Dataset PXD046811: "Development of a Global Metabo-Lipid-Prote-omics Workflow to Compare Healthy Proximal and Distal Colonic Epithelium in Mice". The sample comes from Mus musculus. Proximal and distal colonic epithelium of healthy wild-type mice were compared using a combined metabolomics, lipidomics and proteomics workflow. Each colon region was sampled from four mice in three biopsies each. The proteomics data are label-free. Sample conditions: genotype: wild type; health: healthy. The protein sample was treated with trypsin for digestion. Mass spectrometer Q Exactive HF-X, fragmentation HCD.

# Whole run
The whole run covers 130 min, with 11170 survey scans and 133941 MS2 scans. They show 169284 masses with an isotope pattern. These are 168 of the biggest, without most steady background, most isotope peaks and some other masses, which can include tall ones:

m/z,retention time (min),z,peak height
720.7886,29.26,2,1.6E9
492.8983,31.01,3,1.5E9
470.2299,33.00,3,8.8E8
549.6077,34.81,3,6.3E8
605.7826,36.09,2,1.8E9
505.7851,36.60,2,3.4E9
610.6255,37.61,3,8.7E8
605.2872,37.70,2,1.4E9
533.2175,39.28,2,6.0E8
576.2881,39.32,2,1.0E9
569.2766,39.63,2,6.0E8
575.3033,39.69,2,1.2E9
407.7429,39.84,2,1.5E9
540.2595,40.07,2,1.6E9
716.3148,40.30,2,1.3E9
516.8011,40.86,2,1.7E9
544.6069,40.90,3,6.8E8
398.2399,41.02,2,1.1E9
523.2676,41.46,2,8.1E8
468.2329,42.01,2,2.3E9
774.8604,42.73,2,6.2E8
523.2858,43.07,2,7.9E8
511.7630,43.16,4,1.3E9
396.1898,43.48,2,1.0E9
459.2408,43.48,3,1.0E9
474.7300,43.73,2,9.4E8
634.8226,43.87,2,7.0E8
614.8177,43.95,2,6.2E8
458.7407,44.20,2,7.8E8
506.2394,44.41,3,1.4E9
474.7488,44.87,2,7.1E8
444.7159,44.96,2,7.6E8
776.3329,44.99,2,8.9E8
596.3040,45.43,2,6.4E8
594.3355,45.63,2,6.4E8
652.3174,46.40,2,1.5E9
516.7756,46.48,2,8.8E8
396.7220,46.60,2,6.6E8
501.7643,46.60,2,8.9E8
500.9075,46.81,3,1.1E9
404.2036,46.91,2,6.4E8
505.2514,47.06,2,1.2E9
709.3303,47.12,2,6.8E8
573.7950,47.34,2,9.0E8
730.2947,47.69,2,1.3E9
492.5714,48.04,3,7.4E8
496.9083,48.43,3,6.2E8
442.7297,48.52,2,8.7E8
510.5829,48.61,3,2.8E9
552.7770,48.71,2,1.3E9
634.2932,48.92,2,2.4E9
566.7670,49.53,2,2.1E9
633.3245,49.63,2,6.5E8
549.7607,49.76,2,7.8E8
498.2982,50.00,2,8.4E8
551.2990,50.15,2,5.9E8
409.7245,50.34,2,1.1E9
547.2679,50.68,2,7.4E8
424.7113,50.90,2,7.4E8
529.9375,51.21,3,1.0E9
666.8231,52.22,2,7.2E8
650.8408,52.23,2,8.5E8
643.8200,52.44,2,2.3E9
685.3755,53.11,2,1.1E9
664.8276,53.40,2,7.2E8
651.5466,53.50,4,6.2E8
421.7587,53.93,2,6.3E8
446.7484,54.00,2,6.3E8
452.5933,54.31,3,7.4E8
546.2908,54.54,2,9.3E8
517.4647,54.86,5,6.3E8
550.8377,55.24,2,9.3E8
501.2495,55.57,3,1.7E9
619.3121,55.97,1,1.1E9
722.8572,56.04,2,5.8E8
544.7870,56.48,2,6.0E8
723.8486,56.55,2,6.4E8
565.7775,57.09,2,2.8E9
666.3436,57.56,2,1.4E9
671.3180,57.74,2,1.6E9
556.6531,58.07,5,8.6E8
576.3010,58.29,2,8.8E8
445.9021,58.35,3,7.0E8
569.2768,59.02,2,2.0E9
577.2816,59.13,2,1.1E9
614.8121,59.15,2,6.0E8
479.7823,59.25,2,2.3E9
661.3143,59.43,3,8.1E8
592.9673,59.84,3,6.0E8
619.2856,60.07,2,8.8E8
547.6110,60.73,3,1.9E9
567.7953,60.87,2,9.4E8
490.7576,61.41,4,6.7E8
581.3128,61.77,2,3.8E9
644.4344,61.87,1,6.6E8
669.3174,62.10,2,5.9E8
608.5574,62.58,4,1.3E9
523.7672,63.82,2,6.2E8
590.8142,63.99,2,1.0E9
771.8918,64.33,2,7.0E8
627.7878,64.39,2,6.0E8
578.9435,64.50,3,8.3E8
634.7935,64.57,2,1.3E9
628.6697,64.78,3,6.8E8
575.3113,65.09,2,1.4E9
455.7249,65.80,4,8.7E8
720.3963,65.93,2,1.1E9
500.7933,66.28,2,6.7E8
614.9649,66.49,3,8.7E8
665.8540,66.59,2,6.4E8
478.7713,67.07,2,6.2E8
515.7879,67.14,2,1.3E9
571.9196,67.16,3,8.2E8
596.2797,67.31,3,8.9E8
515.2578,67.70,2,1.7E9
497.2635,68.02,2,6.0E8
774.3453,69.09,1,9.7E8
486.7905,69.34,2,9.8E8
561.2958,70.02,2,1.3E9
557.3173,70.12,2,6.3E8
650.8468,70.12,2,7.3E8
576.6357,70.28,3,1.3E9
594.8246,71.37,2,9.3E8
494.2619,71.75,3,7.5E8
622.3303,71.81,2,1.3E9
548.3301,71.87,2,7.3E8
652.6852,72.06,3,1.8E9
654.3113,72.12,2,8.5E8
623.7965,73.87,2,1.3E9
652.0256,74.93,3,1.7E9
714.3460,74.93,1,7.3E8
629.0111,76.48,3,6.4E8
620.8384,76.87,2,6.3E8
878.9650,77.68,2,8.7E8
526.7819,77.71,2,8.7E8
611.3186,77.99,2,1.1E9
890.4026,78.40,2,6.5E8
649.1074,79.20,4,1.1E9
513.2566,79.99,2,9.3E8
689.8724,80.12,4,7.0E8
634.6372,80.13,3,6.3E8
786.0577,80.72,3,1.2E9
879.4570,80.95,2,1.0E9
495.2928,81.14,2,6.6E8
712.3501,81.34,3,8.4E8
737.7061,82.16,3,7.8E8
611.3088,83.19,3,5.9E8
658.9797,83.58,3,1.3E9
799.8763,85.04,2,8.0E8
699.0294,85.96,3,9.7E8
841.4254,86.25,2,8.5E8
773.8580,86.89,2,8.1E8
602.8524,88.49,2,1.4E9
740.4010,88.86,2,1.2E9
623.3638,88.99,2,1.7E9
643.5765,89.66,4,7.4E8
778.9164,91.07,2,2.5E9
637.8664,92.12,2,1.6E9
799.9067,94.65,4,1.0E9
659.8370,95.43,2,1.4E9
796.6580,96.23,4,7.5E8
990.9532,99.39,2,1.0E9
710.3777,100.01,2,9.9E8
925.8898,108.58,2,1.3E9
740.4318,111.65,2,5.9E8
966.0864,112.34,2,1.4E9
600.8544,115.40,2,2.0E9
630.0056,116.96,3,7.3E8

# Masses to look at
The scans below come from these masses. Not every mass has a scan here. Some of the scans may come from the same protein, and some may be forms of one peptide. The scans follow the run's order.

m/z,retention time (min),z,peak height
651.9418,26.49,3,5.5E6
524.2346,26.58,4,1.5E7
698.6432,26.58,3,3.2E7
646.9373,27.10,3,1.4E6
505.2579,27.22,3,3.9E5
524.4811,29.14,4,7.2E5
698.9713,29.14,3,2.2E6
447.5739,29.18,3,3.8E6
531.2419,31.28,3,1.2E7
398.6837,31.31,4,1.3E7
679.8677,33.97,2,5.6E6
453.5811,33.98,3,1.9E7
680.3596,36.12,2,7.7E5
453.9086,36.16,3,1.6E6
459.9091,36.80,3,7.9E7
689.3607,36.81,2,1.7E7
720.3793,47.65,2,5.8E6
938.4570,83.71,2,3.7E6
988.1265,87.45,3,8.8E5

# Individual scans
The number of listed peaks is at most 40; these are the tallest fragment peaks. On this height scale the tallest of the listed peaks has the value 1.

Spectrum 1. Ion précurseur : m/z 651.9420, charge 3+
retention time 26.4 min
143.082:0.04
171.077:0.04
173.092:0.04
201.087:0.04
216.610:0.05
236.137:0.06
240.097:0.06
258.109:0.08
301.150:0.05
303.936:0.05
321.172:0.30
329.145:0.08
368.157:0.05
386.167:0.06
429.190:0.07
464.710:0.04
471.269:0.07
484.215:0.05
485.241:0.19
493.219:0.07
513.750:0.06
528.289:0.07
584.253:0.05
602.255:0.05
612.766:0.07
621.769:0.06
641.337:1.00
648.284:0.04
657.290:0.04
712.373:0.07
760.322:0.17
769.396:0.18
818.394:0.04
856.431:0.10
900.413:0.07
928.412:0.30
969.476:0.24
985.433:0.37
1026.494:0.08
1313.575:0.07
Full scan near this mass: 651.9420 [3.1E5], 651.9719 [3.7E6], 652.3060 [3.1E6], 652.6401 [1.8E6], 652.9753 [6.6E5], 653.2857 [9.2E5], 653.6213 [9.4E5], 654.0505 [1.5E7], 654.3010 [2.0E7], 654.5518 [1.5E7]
Suggested sequence: M[+15.9949]QNDSAENETAEGEEKR (confidence 60%); something else (confidence 40%)
Explained peaks: 301.150 is y5-NH3++ | 818.394 is y7

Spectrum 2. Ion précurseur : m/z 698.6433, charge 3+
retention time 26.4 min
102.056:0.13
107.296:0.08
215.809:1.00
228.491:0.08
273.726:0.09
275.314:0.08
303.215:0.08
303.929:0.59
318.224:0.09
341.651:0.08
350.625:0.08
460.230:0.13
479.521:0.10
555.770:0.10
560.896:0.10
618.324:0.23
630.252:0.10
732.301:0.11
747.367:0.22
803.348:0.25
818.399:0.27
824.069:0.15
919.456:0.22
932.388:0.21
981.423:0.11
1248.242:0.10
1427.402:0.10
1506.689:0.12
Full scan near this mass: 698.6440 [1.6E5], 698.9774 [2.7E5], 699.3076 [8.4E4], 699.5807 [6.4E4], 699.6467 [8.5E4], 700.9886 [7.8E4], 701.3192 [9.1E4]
Suggested sequence: RMQNDSAENETAEGEEKR (confidence 90%)
Explained peaks: 102.056 is Imm-E | 303.215 is y2 | 460.230 is y8++ | 618.324 is y5 | 630.252 is b11-NH3++ | 732.301 is b6 | 747.367 is y6 | 803.348 is b7 | 818.399 is y7 | 919.456 is y8 | 932.388 is b8

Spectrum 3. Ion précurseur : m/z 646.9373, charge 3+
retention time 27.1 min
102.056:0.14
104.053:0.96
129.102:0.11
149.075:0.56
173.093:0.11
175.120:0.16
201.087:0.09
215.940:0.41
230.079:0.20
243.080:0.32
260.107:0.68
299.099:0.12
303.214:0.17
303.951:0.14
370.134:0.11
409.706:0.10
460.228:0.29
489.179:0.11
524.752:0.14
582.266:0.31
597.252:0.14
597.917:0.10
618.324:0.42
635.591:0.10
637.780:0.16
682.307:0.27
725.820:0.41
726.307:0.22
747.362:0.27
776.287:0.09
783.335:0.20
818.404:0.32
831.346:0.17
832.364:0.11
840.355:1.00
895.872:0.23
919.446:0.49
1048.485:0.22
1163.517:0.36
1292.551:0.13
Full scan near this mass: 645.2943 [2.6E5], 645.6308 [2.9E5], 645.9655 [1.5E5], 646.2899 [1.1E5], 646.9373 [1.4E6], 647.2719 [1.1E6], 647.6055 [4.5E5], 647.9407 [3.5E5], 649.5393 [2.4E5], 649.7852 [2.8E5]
Relative to scan 2, the neutral mass is about 155.12 Da lighter. The peaks in common include scan 2's y2, y5, y6, y7, y8 and y8++.
Suggested sequence: MQNDSAEN[+0.9840]ETAEGEEKR (confidence 99%)
Explained peaks: 102.056 is Imm-E | 104.053 is Imm-M | 173.093 is internal-TA | 175.120 is y1 | 201.087 is internal-AE | 230.079 is internal-ND | 243.080 is b2-NH3 | 260.107 is b2 | 303.214 is y2 | 409.706 is y7++ | 460.228 is y8++ | 489.179 is b4 | 524.752 is y9++ | 582.266 is y10++ | 618.324 is y5 | 637.780 is y11-H2O++ | 682.307 is y12++ | 725.820 is y13++ | 747.362 is y6 | 776.287 is b7 | 783.335 is y14++ | 818.404 is y7 | 831.346 is y15-H2O++ | 840.355 is y15++ | 895.872 is y16-NH3++ | 919.446 is y8 | 1048.485 is y9 | 1163.517 is y10 | 1292.551 is y11

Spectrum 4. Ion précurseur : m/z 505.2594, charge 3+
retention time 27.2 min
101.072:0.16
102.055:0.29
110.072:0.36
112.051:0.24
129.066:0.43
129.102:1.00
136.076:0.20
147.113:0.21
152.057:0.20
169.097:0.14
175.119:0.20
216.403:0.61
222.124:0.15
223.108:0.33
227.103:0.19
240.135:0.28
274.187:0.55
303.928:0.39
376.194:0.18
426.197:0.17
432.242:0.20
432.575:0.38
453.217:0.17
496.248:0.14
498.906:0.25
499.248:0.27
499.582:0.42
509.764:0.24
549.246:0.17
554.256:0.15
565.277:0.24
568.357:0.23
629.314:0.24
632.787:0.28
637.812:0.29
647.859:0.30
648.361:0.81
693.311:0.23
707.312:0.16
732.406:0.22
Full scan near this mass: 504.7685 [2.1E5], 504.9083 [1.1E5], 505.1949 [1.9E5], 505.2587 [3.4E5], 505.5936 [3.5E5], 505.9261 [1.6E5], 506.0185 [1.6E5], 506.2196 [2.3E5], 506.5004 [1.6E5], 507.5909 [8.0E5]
Suggested sequence: [-17.0265]-QKQQLEEQRSEK (confidence 90%)
Explained peaks: 101.072 is Imm-Q | 102.055 is Imm-E | 129.102 is y1-H2O | 147.113 is y1 | 222.124 is b2-H2O | 223.108 is b2-NH3 | 240.135 is b2 | 453.217 is y7++ | 496.248 is b4 | 499.248 is precursor-H2O+++ | 499.582 is precursor-NH3+++ | 509.764 is y8++ | 565.277 is y9-NH3++ | 629.314 is y10-NH3++ | 637.812 is y10++

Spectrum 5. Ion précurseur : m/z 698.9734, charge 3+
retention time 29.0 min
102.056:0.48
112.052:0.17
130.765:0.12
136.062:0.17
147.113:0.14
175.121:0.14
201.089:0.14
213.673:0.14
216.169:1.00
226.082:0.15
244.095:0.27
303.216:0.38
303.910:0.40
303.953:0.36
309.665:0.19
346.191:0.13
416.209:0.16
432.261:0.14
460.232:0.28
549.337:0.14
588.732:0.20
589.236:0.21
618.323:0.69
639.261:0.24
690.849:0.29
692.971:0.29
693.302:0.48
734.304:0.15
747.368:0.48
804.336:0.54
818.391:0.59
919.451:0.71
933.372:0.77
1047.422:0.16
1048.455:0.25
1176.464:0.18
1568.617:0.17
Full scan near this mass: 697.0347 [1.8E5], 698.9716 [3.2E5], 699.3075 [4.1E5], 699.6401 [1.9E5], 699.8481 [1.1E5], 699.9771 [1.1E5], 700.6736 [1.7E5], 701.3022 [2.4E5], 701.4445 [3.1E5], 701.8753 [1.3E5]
Compared with scan 2, this peptide measures about 0.99 Da heavier. The peaks in common include that scan's y2, y5, y6, y8 and y8++. Moved by the same mass: that scan's b7 to 804.336, b8 to 933.372.
Suggested sequence: RMQN[+0.9840]DSAENETAEGEEKR (confidence 85%); something else (confidence 15%)
Explained peaks: 102.056 is Imm-E | 136.062 is b2-NH3++ | 175.121 is y1 | 201.089 is internal-AE | 244.095 is internal-QN[+0.9840] | 303.216 is y2 | 309.665 is y5++ | 416.209 is b3 | 432.261 is y3 | 460.232 is y8++ | 588.732 is b10++ | 589.236 is b10++ isotope | 618.323 is y5 | 639.261 is b11++ | 692.971 is precursor-H2O+++ | 693.302 is precursor-NH3+++ | 747.368 is y6 | 804.336 is b7 | 919.451 is y8 | 933.372 is b8 | 1047.422 is b9 | 1176.464 is b10

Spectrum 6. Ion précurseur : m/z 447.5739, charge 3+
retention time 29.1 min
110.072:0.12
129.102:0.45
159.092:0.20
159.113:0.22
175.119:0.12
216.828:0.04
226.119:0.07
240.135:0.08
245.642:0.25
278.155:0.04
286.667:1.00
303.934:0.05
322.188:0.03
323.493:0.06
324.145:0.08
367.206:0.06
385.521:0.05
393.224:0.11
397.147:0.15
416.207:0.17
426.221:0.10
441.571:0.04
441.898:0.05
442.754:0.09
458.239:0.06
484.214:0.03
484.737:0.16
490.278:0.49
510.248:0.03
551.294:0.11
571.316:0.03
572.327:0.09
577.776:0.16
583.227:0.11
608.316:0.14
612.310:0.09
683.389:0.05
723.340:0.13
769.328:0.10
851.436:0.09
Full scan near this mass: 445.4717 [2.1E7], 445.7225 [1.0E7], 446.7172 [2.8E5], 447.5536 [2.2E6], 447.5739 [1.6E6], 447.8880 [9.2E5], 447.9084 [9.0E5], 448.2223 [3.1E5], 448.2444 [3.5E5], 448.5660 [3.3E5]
Suggested sequence: [-17.0265]-QKPRDDKPAFR (confidence 99%)
Explained peaks: 175.119 is y1 | 240.135 is b2 | 245.642 is y4++ | 322.188 is y2 | 367.206 is y6++ | 393.224 is y3 | 416.207 is y7-NH3++ | 426.221 is b7++ | 441.571 is precursor-H2O+++ | 441.898 is precursor-NH3+++ | 484.214 is internal-PRDD | 490.278 is y4 | 551.294 is y9++ | 608.316 is b5 | 612.310 is internal-PRDDK | 723.340 is b6 | 851.436 is b7

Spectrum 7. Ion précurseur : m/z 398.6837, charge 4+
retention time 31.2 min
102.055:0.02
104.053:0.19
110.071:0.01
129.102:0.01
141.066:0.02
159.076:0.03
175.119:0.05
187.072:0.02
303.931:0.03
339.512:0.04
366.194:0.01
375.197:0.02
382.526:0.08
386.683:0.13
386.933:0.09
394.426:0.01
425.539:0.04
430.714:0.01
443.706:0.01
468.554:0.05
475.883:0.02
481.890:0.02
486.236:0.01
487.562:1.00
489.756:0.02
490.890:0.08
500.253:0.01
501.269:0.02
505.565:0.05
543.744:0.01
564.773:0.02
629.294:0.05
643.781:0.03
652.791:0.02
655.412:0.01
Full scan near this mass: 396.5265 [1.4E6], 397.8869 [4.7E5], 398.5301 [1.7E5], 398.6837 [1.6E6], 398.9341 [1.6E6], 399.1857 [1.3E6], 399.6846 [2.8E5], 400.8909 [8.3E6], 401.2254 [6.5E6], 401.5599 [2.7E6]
Suggested sequence: MGEEERERAEAER (confidence 99%)
Explained peaks: 102.055 is Imm-E | 104.053 is Imm-M | 159.076 is internal-GE-CO | 175.119 is y1 | 187.072 is internal-GE | 339.512 is y8+++ | 366.194 is y6++ | 375.197 is y3 | 382.526 is y9+++ | 394.426 is precursor-NH3++++ | 425.539 is y10+++ | 430.714 is y7++ | 468.554 is y11+++ | 487.562 is y12+++ | 500.253 is y8-NH3++ | 564.773 is y9-NH3++ | 629.294 is y10-NH3++

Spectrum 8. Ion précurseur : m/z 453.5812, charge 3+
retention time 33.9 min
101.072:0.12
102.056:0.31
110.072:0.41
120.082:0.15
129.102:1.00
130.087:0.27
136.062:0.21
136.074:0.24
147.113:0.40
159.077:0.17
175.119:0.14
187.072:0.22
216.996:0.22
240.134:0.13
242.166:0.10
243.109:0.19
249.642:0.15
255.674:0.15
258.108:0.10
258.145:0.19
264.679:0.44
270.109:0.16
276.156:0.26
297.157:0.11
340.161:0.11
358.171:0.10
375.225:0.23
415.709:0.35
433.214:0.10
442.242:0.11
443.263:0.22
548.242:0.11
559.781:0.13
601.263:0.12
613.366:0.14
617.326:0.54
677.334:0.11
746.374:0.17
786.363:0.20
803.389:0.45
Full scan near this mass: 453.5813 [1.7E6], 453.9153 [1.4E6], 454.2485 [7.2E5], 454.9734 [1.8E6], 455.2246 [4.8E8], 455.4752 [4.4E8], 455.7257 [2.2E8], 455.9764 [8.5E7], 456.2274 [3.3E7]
Suggested sequence: LKGGSLGENQVEK (confidence 99%)
Explained peaks: 101.072 is Imm-Q | 102.056 is Imm-E | 129.102 is y1-H2O | 130.087 is y1-NH3 | 147.113 is y1 | 258.145 is y2-H2O | 276.156 is y2 | 375.225 is y3 | 443.263 is b5 | 613.366 is b7 | 617.326 is y5 | 746.374 is y6 | 786.363 is y7-NH3 | 803.389 is y7

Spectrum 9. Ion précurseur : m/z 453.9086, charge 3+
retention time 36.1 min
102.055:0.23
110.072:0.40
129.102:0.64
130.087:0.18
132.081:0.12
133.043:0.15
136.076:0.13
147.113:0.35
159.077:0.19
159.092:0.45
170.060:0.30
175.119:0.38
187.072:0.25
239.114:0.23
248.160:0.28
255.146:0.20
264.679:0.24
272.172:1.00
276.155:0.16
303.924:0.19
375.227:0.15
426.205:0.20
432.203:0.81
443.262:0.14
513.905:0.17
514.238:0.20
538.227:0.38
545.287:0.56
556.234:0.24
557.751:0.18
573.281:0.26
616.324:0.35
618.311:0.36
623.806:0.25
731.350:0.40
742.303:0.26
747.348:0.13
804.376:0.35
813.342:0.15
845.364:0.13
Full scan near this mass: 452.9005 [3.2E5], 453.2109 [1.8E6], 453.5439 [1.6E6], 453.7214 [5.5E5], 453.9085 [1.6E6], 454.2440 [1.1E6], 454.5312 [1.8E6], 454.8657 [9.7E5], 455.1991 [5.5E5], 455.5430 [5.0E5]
Relative to scan 8, the neutral mass is about 0.98 Da heavier. The peaks in common include that scan's b5, y1, y2 and y3. Shifted by that mass: scan 8's y5 to 618.311, y6 to 747.348, y7 to 804.376.
Suggested sequence: LKGGSLGEN[+0.9840]QVEK (confidence 85%); LKGGSLGENQ[+0.9840]VEK (confidence 10%)
These differ only in where the modification sits.
Explained peaks (top candidate): 102.055 is Imm-E | 129.102 is y1-H2O | 130.087 is y1-NH3 | 147.113 is y1 | 276.155 is y2 | 375.227 is y3 | 443.262 is b5 | 618.311 is y5 | 623.806 is y12++ | 747.348 is y6 | 804.376 is y7

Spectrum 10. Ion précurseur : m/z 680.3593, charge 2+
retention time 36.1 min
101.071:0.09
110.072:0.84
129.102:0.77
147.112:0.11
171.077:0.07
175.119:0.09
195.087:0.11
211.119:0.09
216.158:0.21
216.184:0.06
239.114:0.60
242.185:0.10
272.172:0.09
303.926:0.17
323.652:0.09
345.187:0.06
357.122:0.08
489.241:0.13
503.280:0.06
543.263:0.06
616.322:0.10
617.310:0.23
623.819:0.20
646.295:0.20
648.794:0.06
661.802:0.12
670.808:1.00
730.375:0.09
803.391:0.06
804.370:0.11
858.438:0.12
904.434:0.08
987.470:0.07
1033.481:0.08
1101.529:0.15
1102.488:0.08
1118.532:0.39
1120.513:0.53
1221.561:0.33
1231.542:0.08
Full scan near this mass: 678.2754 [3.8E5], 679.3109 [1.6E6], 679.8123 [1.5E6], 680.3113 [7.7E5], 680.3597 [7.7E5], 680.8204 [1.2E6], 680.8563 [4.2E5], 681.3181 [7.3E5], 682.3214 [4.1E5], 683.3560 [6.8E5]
Same neutral mass as scan 9, at another charge and at about the same time. Recurring here: that scan's y1, y7 and y12++.
Suggested sequence: LKGGSLGEN[+0.9840]QVEK (confidence 80%); something else (confidence 20%)
Explained peaks: 101.071 is Imm-Q | 129.102 is y1-H2O | 147.112 is y1 | 242.185 is b2 | 503.280 is y4 | 623.819 is y12++ | 804.370 is y7 | 1118.532 is y11

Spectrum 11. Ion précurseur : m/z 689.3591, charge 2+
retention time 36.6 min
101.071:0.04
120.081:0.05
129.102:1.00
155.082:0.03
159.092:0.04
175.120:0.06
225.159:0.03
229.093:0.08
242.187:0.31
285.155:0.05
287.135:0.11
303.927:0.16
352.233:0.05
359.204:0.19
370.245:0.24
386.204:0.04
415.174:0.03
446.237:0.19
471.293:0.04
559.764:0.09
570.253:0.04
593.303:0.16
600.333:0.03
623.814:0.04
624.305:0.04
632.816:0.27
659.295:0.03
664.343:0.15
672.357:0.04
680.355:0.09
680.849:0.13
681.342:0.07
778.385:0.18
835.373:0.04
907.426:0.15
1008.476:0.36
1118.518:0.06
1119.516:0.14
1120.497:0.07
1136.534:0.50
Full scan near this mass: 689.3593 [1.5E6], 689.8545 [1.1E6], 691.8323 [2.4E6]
Suggested sequence: LKQTENAFSPSR (confidence 99%)
Explained peaks: 101.071 is Imm-Q | 120.081 is Imm-F | 175.120 is y1 | 225.159 is b2-NH3 | 242.187 is b2 | 352.233 is b3-H2O | 359.204 is y3 | 370.245 is b3 | 446.237 is y4 | 471.293 is b4 | 559.764 is y10-H2O++ | 593.303 is y5 | 600.333 is b5 | 623.814 is y11-H2O++ | 624.305 is y11-NH3++ | 632.816 is y11++ | 664.343 is y6 | 680.355 is precursor-H2O++ | 680.849 is precursor-NH3++ | 778.385 is y7 | 907.426 is y8 | 1008.476 is y9 | 1118.518 is y10-H2O | 1119.516 is y10-NH3 | 1136.534 is y10

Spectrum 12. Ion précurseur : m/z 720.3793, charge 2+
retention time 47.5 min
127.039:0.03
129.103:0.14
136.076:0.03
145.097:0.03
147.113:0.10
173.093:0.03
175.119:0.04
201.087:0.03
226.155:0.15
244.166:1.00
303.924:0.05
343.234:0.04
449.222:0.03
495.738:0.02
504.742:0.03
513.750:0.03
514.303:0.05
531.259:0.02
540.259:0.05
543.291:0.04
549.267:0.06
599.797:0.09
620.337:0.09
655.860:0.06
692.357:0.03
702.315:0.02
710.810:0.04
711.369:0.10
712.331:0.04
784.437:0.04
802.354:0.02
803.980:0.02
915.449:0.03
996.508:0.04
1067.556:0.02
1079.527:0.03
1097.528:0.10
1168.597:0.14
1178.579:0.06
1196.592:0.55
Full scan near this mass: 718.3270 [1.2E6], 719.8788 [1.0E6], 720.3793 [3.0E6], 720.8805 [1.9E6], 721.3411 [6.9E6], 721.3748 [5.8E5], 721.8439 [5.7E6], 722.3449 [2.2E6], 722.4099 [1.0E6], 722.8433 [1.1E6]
Suggested sequence: EAPDDRLQTAVPK (confidence 99%)
Explained peaks: 129.103 is y1-H2O | 147.113 is y1 | 173.093 is a2 | 201.087 is b2 | 226.155 is y2-H2O | 244.166 is y2 | 343.234 is y3 | 504.742 is b9-H2O++ | 513.750 is b9++ | 514.303 is y9++ | 540.259 is b10-H2O++ | 549.267 is b10++ | 620.337 is y11++ | 655.860 is y12++ | 711.369 is precursor-H2O++ | 1079.527 is b10-H2O | 1097.528 is b10 | 1168.597 is a11 | 1178.579 is b11-H2O | 1196.592 is b11

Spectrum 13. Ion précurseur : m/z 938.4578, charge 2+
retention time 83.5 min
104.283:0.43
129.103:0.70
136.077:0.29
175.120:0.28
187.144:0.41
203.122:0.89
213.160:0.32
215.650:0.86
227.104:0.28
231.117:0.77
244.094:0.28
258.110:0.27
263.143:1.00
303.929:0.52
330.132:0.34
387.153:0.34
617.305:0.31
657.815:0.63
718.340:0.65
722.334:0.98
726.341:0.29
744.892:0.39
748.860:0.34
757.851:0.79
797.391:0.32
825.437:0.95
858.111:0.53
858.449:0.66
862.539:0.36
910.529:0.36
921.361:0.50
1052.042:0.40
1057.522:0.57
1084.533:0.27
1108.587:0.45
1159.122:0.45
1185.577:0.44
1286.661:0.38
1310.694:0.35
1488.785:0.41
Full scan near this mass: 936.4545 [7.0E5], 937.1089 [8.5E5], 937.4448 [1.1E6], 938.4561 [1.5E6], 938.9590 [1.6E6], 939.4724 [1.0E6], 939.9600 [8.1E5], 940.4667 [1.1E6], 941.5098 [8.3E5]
Suggested sequence: MVEEKTPEIQEEAVLM (confidence 99%)
Explained peaks: 203.122 is a2 | 231.117 is b2 | 263.143 is y2 | 330.132 is internal-EEA | 387.153 is internal-QEE | 617.305 is b5 | 657.815 is b11++ | 718.340 is b6 | 722.334 is b12++ | 748.860 is b13-H2O++ | 757.851 is b13++ | 797.391 is b7-H2O | 1057.522 is b9 | 1185.577 is b10

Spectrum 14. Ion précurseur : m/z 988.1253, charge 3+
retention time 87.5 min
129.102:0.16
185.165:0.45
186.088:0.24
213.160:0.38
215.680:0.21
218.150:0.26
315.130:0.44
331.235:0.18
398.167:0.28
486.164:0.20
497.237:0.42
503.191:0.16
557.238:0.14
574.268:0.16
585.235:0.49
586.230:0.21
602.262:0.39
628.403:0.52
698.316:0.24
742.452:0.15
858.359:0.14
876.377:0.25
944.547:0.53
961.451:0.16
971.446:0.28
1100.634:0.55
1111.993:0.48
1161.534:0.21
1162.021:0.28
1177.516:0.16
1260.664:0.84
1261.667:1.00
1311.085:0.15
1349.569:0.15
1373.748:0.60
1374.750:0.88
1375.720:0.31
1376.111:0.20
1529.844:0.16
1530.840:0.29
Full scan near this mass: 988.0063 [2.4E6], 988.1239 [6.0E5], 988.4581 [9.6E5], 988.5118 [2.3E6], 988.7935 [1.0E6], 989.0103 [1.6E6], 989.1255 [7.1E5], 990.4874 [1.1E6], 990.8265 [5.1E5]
Suggested sequence: VLENGQVSAEESKIEGDGEQDMEEIAR (confidence 60%); something else (confidence 40%)
Explained peaks: 185.165 is a2 | 213.160 is b2 | 1111.993 is y20++ | 1161.534 is y21++ | 1177.516 is y10 | 1311.085 is y24++ | 1349.569 is y12

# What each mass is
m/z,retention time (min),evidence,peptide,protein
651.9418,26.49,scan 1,M[+15.9949]QNDSAENETAEGEEKR (uncertain),"Cald1, if the peptide is right"
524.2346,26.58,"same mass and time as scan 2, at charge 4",RMQNDSAENETAEGEEKR,Cald1
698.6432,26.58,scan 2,RMQNDSAENETAEGEEKR,Cald1
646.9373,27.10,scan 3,MQNDSAEN[+0.9840]ETAEGEEKR,Cald1
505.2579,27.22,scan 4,[-17.0265]-QKQQLEEQRSEK,Cald1
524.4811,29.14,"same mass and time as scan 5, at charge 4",RMQN[+0.9840]DSAENETAEGEEKR,Cald1
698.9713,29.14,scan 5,RMQN[+0.9840]DSAENETAEGEEKR,Cald1
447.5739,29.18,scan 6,[-17.0265]-QKPRDDKPAFR,Cald1
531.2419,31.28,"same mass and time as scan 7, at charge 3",MGEEERERAEAER,Cald1
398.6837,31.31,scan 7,MGEEERERAEAER,Cald1
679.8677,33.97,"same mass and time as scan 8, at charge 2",LKGGSLGENQVEK,Cald1
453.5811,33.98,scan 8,LKGGSLGENQVEK,Cald1
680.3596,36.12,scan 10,LKGGSLGEN[+0.9840]QVEK (uncertain),"Cald1, if the peptide is right"
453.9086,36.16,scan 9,LKGGSLGEN[+0.9840]QVEK (site uncertain),Cald1
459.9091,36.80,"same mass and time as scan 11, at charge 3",LKQTENAFSPSR,a variant or close relative of Cald1
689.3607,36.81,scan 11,LKQTENAFSPSR,a variant or close relative of Cald1
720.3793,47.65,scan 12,EAPDDRLQTAVPK,Cald1
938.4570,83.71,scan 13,MVEEKTPEIQEEAVLM,Cald1
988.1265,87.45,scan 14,VLENGQVSAEESKIEGDGEQDMEEIAR (uncertain),"Cald1, if the peptide is right"

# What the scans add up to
- Scans 2, 3, 4, 5, 6, 7, 8, 9, 11, 12 and 13: 9 peptides of Caldesmon 1 (Cald1, E9QA15) or of its close relatives. Scans 1, 10 and 14 may belong here too.